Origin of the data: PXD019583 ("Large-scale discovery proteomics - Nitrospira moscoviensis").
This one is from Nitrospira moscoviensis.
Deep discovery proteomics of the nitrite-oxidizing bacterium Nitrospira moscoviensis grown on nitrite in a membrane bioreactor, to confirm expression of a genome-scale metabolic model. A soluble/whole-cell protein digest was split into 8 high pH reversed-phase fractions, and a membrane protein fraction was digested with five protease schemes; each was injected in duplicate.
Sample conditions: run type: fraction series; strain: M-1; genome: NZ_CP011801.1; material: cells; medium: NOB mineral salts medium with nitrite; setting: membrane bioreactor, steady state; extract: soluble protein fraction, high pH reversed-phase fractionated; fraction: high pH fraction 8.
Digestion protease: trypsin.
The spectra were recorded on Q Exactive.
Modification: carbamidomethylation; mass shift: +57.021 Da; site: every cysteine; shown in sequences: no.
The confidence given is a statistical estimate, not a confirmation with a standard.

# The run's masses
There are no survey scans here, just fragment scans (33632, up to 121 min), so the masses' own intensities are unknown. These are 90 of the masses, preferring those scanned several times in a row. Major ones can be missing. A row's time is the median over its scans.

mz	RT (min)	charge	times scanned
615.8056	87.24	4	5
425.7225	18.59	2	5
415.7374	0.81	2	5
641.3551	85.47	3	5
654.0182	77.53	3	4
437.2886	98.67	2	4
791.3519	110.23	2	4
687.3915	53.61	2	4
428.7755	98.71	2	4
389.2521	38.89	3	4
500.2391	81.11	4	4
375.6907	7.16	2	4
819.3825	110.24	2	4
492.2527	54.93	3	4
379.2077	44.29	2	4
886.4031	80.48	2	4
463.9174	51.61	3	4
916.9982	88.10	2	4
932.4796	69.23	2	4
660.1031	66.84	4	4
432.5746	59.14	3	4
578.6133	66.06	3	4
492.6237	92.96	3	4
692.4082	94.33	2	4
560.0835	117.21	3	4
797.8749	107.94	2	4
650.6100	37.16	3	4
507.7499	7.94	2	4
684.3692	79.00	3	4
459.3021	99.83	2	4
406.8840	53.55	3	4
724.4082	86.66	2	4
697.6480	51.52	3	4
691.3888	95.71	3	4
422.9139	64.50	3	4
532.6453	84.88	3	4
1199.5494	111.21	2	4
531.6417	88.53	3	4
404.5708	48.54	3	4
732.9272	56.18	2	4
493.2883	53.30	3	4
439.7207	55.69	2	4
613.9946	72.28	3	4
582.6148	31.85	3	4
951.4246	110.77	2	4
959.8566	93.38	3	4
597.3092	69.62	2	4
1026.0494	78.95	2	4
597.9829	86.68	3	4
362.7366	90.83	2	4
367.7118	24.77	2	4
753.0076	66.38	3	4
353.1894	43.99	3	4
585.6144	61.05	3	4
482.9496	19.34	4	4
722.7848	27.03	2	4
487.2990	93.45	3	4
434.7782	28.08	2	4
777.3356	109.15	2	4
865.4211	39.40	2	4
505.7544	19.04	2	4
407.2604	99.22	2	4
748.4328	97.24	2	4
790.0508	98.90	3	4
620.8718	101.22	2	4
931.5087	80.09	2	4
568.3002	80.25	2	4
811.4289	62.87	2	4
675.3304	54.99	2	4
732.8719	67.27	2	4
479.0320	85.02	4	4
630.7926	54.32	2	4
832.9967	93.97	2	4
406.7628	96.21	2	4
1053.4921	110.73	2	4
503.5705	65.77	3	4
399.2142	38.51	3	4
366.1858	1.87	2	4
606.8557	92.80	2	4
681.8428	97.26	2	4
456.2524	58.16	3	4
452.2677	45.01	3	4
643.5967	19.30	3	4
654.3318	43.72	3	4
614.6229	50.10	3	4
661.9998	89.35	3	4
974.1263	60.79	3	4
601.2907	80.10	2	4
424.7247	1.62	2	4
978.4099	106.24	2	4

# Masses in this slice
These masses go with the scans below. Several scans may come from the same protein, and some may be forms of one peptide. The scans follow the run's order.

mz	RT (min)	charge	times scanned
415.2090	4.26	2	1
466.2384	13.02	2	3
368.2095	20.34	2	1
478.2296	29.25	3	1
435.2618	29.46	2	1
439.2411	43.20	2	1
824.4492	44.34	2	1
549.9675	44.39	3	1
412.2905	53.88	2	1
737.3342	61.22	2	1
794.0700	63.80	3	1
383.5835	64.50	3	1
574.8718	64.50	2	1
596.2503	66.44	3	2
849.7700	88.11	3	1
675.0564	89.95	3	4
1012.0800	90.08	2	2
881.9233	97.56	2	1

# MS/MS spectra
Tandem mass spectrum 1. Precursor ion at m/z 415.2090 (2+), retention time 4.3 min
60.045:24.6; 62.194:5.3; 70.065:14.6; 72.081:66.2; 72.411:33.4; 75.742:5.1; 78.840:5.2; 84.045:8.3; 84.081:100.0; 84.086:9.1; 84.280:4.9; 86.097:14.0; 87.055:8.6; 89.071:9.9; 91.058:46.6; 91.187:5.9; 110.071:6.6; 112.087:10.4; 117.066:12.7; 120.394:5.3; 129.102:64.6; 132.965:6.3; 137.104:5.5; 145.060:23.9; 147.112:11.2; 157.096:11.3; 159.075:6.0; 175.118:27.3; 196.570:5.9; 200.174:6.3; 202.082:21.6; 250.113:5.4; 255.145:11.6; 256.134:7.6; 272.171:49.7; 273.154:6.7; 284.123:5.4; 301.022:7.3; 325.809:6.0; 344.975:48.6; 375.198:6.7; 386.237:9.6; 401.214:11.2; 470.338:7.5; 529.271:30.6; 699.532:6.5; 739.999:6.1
Possible identities:
* SGGVQEPR | high
Protein: Transcriptional regulator (NITMOv2_4136, A0A0K2GHS5)
Assigned peaks:
a1: 60.045
imm P: 70.065
imm V: 72.081
imm E-H2O: 84.045
imm R-NH3: 112.087
a2: 117.066
b2: 145.060
y1: 175.118
b3: 202.082
y2-NH3: 255.145
y4-H2O++: 256.134
y2: 272.171
y3: 401.214
y4: 529.271

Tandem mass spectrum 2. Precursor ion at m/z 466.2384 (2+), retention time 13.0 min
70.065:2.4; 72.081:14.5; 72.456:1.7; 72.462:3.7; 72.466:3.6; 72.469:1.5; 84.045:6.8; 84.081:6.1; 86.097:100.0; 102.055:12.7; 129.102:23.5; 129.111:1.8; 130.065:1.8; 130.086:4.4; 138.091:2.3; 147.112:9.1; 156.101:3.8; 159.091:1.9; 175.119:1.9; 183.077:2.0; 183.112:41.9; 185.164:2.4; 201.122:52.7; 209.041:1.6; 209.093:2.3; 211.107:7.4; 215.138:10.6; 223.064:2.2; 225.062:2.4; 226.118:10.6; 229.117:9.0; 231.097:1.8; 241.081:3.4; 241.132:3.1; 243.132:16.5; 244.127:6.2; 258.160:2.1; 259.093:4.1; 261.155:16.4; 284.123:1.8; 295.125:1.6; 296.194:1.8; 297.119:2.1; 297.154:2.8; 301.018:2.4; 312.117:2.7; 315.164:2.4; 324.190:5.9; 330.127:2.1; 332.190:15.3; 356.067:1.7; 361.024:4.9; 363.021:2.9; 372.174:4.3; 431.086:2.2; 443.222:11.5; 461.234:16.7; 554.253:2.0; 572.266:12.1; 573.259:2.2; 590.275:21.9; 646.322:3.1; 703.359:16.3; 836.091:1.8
Possible identities:
* EVLEEANK | high
Protein: Uncharacterized protein (NITMOv2_3415, A0A0K2GGR2)
Assigned peaks:
imm V: 72.081
imm E-H2O: 84.045
imm K-NH3: 84.081
imm L/I: 86.097
a1: 102.055
y1-H2O: 129.102
y1-NH3: 130.086
y1: 147.112
a2: 201.122
b2-H2O: 211.107
internal-LE-CO: 215.138
b2: 229.117
internal-EE-CO: 231.097
internal-EE-H2O: 241.081
internal-LE: 243.132
y2-NH3: 244.127
internal-EE: 259.093
y2: 261.155
internal-EEA-H2O: 312.117
y3-NH3: 315.164
b3-H2O: 324.190
internal-EEA: 330.127
y3: 332.190
internal-LEE: 372.174
y4-H2O: 443.222
y4: 461.234
y5-H2O: 572.266
y5: 590.275
y6: 703.359

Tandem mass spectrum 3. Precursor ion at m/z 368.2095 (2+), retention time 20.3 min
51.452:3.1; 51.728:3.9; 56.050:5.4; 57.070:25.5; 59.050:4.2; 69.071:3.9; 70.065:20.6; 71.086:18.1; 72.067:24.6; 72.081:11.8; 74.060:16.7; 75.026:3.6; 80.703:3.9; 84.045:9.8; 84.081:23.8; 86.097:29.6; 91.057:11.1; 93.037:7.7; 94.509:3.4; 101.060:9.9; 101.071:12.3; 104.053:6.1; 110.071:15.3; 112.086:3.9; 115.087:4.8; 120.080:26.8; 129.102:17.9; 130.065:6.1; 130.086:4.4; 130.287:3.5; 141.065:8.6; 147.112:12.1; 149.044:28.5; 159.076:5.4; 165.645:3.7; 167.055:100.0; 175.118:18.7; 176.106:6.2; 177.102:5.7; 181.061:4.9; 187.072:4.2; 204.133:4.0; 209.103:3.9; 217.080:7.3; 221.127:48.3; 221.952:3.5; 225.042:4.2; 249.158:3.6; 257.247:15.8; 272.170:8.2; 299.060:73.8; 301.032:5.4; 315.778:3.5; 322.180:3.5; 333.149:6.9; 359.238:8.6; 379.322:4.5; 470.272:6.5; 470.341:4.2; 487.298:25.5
Possible identities: no confident match

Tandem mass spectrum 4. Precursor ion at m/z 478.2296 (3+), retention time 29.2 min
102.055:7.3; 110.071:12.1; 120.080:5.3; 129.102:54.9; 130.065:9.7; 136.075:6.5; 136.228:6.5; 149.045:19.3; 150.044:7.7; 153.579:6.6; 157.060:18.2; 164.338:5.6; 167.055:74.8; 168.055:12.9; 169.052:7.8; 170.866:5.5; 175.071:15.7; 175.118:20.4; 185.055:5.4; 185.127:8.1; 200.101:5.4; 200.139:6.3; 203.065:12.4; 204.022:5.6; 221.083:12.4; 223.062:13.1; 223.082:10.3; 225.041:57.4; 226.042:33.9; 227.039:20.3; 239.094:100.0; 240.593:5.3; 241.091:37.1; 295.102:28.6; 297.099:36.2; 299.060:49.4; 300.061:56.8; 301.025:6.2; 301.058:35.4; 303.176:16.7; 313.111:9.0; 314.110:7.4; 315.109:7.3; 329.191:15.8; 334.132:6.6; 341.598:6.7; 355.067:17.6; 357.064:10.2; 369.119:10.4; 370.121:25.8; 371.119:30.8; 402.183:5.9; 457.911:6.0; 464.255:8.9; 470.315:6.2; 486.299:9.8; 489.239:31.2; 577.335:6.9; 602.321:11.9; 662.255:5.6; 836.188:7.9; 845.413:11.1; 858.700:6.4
Possible identities:
* SDEGAKGWIGEQR | fairly high
Protein: Uncharacterized protein (NITMOv2_1429, A0A0K2GA59)
Assigned peaks:
imm E: 102.055
a2: 175.071
y1: 175.118
b2-H2O: 185.055
b2: 203.065
y2: 303.176
b4-H2O: 371.119
y4: 489.239
y5: 602.321
y7: 845.413

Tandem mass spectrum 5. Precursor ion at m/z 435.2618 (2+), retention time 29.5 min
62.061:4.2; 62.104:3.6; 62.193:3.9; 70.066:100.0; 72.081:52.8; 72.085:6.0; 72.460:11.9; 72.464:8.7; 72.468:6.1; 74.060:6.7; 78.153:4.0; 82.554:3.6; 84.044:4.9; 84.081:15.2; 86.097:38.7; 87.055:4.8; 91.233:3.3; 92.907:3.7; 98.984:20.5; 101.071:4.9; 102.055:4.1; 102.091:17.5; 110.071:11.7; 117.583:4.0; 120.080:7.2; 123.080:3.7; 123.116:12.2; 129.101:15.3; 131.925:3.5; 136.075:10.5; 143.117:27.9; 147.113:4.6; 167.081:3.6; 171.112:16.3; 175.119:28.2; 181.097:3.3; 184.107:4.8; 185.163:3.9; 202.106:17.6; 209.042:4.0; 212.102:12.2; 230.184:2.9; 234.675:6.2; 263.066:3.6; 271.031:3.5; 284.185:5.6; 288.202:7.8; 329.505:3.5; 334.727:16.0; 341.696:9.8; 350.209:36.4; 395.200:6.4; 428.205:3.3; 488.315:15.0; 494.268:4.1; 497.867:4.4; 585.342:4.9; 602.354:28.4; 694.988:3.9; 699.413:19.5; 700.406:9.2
Possible identities:
* VAPNSLLR | high
Protein: gamma-glutamyl-gamma-aminobutyrate hydrolase (NITMOv2_0185, A0A0K2G6R9)
Assigned peaks:
imm P: 70.066
imm V: 72.081
imm L/I: 86.097
imm N: 87.055
a2: 143.117
b2: 171.112
y1: 175.119
internal-PN-CO: 184.107
internal-PN: 212.102
y2: 288.202
y6-NH3++: 341.696
y6++: 350.209
y4: 488.315
y5-NH3: 585.342
y5: 602.354
y6: 699.413

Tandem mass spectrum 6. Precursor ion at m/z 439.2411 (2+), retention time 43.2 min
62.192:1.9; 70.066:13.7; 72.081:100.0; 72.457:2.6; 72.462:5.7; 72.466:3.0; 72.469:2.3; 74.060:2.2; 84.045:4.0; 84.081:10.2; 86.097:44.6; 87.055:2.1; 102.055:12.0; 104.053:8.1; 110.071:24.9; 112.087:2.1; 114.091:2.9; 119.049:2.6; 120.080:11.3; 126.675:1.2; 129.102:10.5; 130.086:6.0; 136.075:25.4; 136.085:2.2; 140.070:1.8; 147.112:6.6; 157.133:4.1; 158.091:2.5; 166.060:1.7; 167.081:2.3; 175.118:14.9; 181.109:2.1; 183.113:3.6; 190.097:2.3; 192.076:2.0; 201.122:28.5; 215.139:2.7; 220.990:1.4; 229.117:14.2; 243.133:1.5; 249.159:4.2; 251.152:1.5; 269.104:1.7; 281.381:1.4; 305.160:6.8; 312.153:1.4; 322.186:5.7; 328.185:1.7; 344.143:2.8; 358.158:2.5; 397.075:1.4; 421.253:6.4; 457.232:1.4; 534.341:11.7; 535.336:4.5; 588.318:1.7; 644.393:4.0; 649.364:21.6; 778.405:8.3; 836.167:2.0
Possible identities:
* VEDLVFR | high
Protein: Transcriptional regulator (NITMOv2_4136, A0A0K2GHS5)
Assigned peaks:
imm V: 72.081
imm E-H2O: 84.045
imm L/I: 86.097
imm E: 102.055
imm R-NH3: 112.087
imm F: 120.080
y1-NH3: 158.091
y1: 175.118
a2: 201.122
b2: 229.117
y2-NH3: 305.160
y2: 322.186
internal-DLV: 328.185
b3: 344.143
internal-EDL: 358.158
y3: 421.253
b4: 457.232
y4: 534.341
y5: 649.364
y6: 778.405

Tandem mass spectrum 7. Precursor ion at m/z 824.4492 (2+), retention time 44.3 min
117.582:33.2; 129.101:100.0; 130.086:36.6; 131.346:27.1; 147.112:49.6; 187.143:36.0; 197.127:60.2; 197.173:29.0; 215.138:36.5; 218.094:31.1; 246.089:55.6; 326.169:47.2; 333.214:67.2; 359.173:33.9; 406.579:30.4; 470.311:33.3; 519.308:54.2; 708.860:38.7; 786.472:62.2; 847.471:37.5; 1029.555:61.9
Possible identities:
* LTEFKENPAVSVSVK | fairly high
Protein: Uncharacterized protein (NITMOv2_3415, A0A0K2GGR2)
Assigned peaks:
y1-H2O: 129.101
y1-NH3: 130.086
y1: 147.112
a2: 187.143
b2-H2O: 197.127
b2: 215.138
b3-H2O: 326.169
y3: 333.214
y5: 519.308
y13-NH3++: 708.860
y8: 786.472
y10: 1029.555

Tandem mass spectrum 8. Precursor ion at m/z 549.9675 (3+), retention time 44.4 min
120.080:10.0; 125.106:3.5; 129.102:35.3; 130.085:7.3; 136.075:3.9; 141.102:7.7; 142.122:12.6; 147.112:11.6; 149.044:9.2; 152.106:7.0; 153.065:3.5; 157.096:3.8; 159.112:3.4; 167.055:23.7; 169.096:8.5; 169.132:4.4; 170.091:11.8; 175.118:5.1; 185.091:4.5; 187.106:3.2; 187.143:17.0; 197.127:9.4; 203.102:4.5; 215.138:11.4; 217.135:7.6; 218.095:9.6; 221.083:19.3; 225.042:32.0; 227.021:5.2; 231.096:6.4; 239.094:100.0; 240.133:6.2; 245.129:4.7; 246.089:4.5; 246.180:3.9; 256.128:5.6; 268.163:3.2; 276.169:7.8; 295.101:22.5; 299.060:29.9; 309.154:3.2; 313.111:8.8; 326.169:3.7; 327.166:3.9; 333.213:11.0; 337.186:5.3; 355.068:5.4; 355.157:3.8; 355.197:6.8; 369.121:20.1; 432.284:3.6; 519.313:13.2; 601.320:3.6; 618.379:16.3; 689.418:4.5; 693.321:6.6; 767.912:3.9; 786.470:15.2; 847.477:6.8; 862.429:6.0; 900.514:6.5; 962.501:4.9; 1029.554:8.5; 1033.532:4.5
The same neutral mass as scan 7, at another charge and at about the same time. Recurring here: scan 7's b2, y1, y3, y5, y8 and y10.
Possible identities:
* LTEFKENPAVSVSVK | high
Protein: Uncharacterized protein (NITMOv2_3415, A0A0K2GGR2)
Assigned peaks:
imm F: 120.080
y1-H2O: 129.102
y1-NH3: 130.085
y1: 147.112
a2: 187.143
b2-H2O: 197.127
b2: 215.138
y2: 246.180
internal-PAV: 268.163
b3-H2O: 326.169
y3: 333.213
internal-PAVS: 355.197
y4: 432.284
y5: 519.313
y6: 618.379
y7: 689.418
y14++: 767.912
y8: 786.470
b7: 862.429
y9: 900.514
y10: 1029.554

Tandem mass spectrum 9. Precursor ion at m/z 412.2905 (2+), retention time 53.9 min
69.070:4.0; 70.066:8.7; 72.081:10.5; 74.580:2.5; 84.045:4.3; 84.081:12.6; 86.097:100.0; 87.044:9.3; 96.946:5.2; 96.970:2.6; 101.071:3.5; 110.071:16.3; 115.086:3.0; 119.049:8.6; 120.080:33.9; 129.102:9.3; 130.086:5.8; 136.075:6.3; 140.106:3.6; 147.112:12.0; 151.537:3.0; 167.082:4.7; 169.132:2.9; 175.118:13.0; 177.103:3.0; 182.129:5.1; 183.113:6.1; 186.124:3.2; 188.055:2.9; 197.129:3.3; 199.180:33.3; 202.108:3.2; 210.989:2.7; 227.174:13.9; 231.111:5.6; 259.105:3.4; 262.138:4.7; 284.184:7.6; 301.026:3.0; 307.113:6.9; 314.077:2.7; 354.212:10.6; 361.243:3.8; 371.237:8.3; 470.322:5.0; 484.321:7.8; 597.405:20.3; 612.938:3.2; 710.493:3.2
Possible identities:
* LLILPVR | high
Protein: Putative hydrogenase maturation protease (A0A088NNR2)
Assigned peaks:
imm P: 70.066
imm V: 72.081
imm L/I: 86.097
internal-PV-CO: 169.132
y1: 175.118
internal-PV: 197.129
a2: 199.180
b2: 227.174
y3-NH3: 354.212
y3: 371.237
y4: 484.321
y5: 597.405
y6: 710.493

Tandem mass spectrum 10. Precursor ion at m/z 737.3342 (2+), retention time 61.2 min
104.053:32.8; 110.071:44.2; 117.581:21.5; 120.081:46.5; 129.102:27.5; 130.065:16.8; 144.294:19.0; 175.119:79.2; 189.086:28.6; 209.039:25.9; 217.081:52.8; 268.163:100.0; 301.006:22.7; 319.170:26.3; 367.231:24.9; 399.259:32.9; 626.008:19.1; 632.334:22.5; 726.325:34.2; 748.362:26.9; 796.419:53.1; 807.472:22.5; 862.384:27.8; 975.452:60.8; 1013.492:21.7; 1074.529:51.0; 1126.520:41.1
Possible identities:
* TDMGGSEPTYFLR | fairly high
Protein: gamma-glutamyl-gamma-aminobutyrate hydrolase (NITMOv2_0185, A0A0K2G6R9)
Assigned peaks:
imm M: 104.053
imm F: 120.081
y1: 175.119
a2: 189.086
b2: 217.081
y6: 796.419

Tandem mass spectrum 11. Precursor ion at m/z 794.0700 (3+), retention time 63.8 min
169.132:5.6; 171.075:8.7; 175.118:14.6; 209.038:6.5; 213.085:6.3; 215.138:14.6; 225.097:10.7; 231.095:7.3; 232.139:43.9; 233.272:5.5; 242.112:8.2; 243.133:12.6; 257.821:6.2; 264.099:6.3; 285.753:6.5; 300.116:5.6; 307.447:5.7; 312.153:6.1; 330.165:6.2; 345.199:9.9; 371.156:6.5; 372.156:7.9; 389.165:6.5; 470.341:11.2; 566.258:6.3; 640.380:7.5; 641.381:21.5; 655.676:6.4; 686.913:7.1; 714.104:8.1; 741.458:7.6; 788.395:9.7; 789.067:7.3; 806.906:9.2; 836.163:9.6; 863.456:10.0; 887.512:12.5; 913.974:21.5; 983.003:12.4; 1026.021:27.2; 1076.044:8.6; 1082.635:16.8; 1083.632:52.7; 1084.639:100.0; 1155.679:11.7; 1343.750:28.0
Possible identities:
* ETVSHTLGQFRDEGLIHIDGR | fairly high
Protein: Transcriptional regulator (NITMOv2_4136, A0A0K2GHS5)
Assigned peaks:
y1: 175.118
b2-H2O: 213.085
b2: 231.095
y2: 232.139
b3-H2O: 312.153
b3: 330.165
p-NH3+++: 788.395
y14++: 806.906
y15++: 863.456
y16++: 913.974
y18++: 1026.021

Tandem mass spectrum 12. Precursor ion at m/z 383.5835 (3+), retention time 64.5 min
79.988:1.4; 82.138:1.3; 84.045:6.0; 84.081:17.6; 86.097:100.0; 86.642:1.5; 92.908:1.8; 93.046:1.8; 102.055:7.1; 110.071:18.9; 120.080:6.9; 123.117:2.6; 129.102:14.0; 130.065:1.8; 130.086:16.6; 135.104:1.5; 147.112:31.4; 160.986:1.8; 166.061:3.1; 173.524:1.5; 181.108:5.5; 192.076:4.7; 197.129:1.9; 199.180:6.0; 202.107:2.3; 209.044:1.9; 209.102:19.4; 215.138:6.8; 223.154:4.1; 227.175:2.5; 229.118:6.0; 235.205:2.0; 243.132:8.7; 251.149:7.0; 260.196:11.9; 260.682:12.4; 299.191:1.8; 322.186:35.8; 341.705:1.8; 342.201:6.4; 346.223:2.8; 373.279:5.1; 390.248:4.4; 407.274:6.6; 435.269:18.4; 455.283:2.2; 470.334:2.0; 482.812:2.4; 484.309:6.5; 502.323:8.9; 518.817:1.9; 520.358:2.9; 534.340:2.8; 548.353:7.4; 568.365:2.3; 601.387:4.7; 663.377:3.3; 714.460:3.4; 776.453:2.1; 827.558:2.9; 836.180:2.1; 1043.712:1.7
Possible identities:
* LAHLLVELIK | high
Protein: Transcriptional regulator (NITMOv2_4136, A0A0K2GHS5)
Assigned peaks:
imm E-H2O: 84.045
imm K-NH3: 84.081
imm L/I: 86.097
imm E: 102.055
imm H: 110.071
y1-H2O: 129.102
y1-NH3: 130.086
y1: 147.112
internal-AH-CO: 181.108
internal-LL-CO: 199.180
internal-AH: 209.102
internal-EL-CO: 215.138
internal-HL-CO: 223.154
internal-LL: 227.175
internal-VE: 229.118
internal-EL: 243.132
internal-HL: 251.149
y2: 260.196
b3: 322.186
internal-LVE: 342.201
y3: 373.279
a4: 407.274
b4: 435.269
internal-LLVE: 455.283
y8++: 482.812
y4-H2O: 484.309
y4: 502.323
a5: 520.358
b5: 548.353
y5: 601.387
y7: 827.558

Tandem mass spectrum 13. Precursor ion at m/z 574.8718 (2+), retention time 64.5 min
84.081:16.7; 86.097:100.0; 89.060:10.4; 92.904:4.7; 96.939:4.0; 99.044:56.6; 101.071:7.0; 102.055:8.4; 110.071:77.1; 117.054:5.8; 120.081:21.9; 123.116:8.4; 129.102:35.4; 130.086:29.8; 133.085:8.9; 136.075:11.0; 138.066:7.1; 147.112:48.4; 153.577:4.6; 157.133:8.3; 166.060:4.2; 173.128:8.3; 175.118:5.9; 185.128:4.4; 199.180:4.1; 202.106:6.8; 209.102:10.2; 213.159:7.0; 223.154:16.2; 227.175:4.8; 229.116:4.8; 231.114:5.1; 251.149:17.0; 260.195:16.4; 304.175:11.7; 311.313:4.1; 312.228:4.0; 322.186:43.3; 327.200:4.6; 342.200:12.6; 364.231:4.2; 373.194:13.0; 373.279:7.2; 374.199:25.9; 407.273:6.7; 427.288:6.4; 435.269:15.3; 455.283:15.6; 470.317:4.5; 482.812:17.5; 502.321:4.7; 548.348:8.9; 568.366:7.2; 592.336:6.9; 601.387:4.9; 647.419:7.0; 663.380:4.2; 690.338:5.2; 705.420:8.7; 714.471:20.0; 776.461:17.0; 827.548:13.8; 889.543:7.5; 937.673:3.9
The same neutral mass as scan 12, in a different charge state and at about the same time. Shared peaks include scan 12's b5, y1, y2, y3, y4, y5, y7 and y8++.
Possible identities:
* LAHLLVELIK | high
Protein: Transcriptional regulator (NITMOv2_4136, A0A0K2GHS5)
Assigned peaks:
imm K-NH3: 84.081
imm L/I: 86.097
imm E: 102.055
imm H: 110.071
y1-H2O: 129.102
y1-NH3: 130.086
y1: 147.112
a2: 157.133
b2: 185.128
internal-LL-CO: 199.180
internal-AH: 209.102
internal-LV: 213.159
internal-HL-CO: 223.154
internal-LL: 227.175
internal-VE: 229.116
internal-HL: 251.149
y2: 260.195
b3-H2O: 304.175
b3: 322.186
internal-LVE: 342.200
internal-HLL: 364.231
y3: 373.279
a4: 407.273
b4: 435.269
internal-LLVE: 455.283
y8++: 482.812
y4: 502.321
b5: 548.348
y5: 601.387
b6: 647.419
y6: 714.471
b7: 776.461
y7: 827.548
b8: 889.543

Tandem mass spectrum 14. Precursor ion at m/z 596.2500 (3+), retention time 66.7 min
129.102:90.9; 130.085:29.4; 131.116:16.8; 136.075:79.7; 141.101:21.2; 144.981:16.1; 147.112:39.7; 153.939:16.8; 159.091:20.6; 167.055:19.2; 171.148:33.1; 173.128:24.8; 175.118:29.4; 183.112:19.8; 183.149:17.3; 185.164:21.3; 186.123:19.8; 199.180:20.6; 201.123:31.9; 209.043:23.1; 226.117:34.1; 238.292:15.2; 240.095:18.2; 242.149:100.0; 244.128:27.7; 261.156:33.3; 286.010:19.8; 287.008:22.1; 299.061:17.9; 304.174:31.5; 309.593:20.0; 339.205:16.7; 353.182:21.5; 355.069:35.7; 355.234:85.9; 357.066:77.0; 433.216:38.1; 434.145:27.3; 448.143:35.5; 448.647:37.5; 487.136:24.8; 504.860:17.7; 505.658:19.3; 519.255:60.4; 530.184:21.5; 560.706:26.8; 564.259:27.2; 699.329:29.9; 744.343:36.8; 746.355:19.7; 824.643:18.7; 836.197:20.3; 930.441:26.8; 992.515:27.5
Possible identities:
* LFDGMSPSEMQEMER | fairly high
Protein: Transcriptional regulator (NITMOv2_4136, A0A0K2GHS5)
Assigned peaks:
y1: 175.118
b2: 261.156
b4: 433.216
b5: 564.259

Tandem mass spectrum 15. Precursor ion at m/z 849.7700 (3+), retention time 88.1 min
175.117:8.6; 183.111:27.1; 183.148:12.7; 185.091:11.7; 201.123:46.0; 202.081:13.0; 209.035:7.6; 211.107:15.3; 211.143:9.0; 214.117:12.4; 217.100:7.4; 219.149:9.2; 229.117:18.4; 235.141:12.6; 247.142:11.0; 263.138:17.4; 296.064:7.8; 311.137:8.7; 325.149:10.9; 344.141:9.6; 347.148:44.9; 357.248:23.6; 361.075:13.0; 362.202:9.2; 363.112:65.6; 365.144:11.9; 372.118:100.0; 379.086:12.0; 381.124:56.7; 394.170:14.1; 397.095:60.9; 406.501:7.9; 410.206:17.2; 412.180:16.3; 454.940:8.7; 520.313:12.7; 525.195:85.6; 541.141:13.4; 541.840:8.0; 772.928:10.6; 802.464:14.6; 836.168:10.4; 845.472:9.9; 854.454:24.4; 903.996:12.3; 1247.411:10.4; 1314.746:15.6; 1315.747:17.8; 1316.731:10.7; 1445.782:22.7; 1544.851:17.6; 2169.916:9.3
Possible identities:
* EVNSYFVYVMGEVARPGKYPLK selected as M+1 | fairly high
Protein: Uncharacterized protein (NITMOv2_3415, A0A0K2GGR2)
Assigned peaks:
a2: 201.123
b2-H2O: 211.107
b2: 229.117
b3-H2O: 325.149
y3: 357.248
internal-VYV: 362.202
internal-NSY: 365.144
internal-YFV: 410.206
b4-H2O: 412.180
y4: 520.313
y14++: 772.928
y15++: 854.454
y16++: 903.996
y12: 1314.746
y12 M+1: 1315.747
y13: 1445.782
y14: 1544.851

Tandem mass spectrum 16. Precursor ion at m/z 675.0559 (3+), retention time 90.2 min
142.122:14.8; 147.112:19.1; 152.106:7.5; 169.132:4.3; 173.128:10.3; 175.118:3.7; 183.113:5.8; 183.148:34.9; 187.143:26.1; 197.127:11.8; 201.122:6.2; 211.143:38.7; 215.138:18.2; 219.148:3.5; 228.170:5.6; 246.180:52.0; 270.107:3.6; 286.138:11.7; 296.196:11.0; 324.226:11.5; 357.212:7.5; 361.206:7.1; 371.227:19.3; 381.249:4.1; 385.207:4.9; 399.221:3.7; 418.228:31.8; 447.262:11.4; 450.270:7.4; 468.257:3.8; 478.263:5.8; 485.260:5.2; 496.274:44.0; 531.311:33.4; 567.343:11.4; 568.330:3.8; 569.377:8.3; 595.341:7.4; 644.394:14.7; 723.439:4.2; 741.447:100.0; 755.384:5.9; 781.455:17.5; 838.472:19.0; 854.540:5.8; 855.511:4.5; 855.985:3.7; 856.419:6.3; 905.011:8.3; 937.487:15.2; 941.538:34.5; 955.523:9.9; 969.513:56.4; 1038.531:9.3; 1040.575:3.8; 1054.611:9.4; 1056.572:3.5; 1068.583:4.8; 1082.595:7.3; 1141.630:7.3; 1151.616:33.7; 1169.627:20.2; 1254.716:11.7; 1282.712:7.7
Possible identities:
* LTVVRPDGMISLPLIGDVK | high
Protein: Uncharacterized protein (NITMOv2_3415, A0A0K2GGR2)
Assigned peaks:
y1: 147.112
internal-TV-CO: 173.128
internal-TV-H2O: 183.113
internal-LP-CO: 183.148
a2: 187.143
b2-H2O: 197.127
internal-TV: 201.122
internal-LP: 211.143
b2: 215.138
y2-H2O: 228.170
y2: 246.180
internal-PDG: 270.107
internal-IGD: 286.138
b3-H2O: 296.196
internal-LPL: 324.226
y3: 361.206
y7++: 371.227
internal-PLIG: 381.249
internal-IGDV: 385.207
internal-LIGD: 399.221
y4: 418.228
internal-VRPD: 468.257
b9++: 485.260
internal-PLIGD: 496.274
y5: 531.311
b5: 569.377
internal-PLIGDV: 595.341
y6: 644.394
y7-H2O: 723.439
y7: 741.447
b7: 781.455
b8: 838.472
y17++: 905.011
b9: 969.513
b10: 1082.595
a11: 1141.630
b11-H2O: 1151.616
b11: 1169.627
a12: 1254.716
b12: 1282.712

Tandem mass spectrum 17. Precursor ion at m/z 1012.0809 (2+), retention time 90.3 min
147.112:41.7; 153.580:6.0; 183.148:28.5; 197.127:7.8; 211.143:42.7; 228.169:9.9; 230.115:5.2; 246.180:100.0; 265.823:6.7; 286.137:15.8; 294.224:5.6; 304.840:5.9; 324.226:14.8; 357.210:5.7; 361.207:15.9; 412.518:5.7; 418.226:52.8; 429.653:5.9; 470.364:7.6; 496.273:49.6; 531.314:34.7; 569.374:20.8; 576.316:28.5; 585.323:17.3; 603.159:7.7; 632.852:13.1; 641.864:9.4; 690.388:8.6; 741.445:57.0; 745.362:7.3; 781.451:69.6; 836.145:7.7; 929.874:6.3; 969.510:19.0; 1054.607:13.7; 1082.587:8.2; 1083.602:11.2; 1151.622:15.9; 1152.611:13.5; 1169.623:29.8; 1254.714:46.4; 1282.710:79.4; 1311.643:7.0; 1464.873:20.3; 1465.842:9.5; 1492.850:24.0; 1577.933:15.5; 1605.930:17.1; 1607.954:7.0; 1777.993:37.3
Same neutral mass as scan 16, in a different charge state and at about the same time. Shared peaks include that scan's b11, b12, y1, y2, y3, y4, y5 and y7.
Possible identities:
* LTVVRPDGMISLPLIGDVK | high
Protein: Uncharacterized protein (NITMOv2_3415, A0A0K2GGR2)
Assigned peaks:
y1: 147.112
internal-LP-CO: 183.148
b2-H2O: 197.127
internal-LP: 211.143
y2-H2O: 228.169
y2: 246.180
internal-IGD: 286.137
internal-LPL: 324.226
y3: 361.207
y4: 418.226
internal-PLIGD: 496.273
y5: 531.314
b5: 569.374
b11-H2O++: 576.316
b11++: 585.323
b12-H2O++: 632.852
b12++: 641.864
b13++: 690.388
y7: 741.445
b7: 781.451
b9: 969.510
a10: 1054.607
b10: 1082.587
b11-H2O: 1151.622
b11-NH3: 1152.611
b11: 1169.623
a12: 1254.714
b12: 1282.710
b14: 1492.850
a15: 1577.933
b15: 1605.930
b17: 1777.993

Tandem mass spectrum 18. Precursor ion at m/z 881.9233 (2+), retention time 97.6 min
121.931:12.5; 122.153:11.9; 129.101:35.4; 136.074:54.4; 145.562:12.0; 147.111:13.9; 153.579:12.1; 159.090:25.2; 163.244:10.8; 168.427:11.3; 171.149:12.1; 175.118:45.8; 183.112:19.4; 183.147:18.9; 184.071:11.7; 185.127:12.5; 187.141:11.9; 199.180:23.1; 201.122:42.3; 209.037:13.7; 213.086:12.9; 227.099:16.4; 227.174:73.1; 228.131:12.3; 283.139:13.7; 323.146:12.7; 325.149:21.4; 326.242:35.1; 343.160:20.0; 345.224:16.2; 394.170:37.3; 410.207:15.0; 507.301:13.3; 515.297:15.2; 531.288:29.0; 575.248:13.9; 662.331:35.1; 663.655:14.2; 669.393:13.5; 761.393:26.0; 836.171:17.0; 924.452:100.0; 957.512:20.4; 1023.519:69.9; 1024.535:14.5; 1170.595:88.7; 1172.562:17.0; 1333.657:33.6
Possible identities:
* EVNSYFVYVMGEVAR | high
Protein: Uncharacterized protein (NITMOv2_3415, A0A0K2GGR2)
Assigned peaks:
imm Y: 136.074
y1: 175.118
a2: 201.122
b3-H2O: 325.149
b3: 343.160
y3: 345.224
internal-YFV: 410.207
y5: 531.288
b5-H2O: 575.248
y6: 662.331
y7: 761.393
y8: 924.452
y9: 1023.519
y10: 1170.595
y11: 1333.657

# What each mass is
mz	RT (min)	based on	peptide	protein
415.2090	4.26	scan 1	SGGVQEPR	Transcriptional regulator (A0A0K2GHS5)
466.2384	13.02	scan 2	EVLEEANK	Uncharacterized protein (A0A0K2GGR2)
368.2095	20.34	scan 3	unknown	-
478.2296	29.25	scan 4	SDEGAKGWIGEQR	Uncharacterized protein (A0A0K2GA59)
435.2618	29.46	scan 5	VAPNSLLR	gamma-glutamyl-gamma-aminobutyrate hydrolase (A0A0K2G6R9)
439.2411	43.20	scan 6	VEDLVFR	Transcriptional regulator (A0A0K2GHS5)
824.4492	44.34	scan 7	LTEFKENPAVSVSVK	Uncharacterized protein (A0A0K2GGR2)
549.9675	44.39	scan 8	LTEFKENPAVSVSVK	Uncharacterized protein (A0A0K2GGR2)
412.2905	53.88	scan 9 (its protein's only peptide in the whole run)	LLILPVR	Putative hydrogenase maturation protease (A0A088NNR2) (rests on one peptide)
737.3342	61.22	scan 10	TDMGGSEPTYFLR	gamma-glutamyl-gamma-aminobutyrate hydrolase (A0A0K2G6R9)
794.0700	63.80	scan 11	ETVSHTLGQFRDEGLIHIDGR	Transcriptional regulator (A0A0K2GHS5)
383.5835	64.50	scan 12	LAHLLVELIK	Transcriptional regulator (A0A0K2GHS5)
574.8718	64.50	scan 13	LAHLLVELIK	Transcriptional regulator (A0A0K2GHS5)
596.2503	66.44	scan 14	LFDGMSPSEMQEMER	Transcriptional regulator (A0A0K2GHS5)
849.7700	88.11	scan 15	EVNSYFVYVMGEVARPGKYPLK selected as M+1	Uncharacterized protein (A0A0K2GGR2)
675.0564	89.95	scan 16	LTVVRPDGMISLPLIGDVK	Uncharacterized protein (A0A0K2GGR2)
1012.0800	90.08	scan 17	LTVVRPDGMISLPLIGDVK	Uncharacterized protein (A0A0K2GGR2)
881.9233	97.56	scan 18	EVNSYFVYVMGEVAR	Uncharacterized protein (A0A0K2GGR2)

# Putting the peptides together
- Scans 1, 6, 11, 12, 13 and 14: 5 peptides of Transcriptional regulator (NITMOv2_4136, A0A0K2GHS5). These scans cover residues 20-34, 148-154, 160-177 and 199-219 of its 234 residues.
- Scans 2, 7, 8, 15, 16, 17 and 18: 5 peptides of Uncharacterized protein (NITMOv2_3415, A0A0K2GGR2). These scans cover residues 40-47, 74-92 and 109-145 of its 215 residues.
- Scans 5 and 10: 2 peptides of gamma-glutamyl-gamma-aminobutyrate hydrolase (NITMOv2_0185, A0A0K2G6R9). These scans cover residues 17-29 and 159-166 of its 246 residues.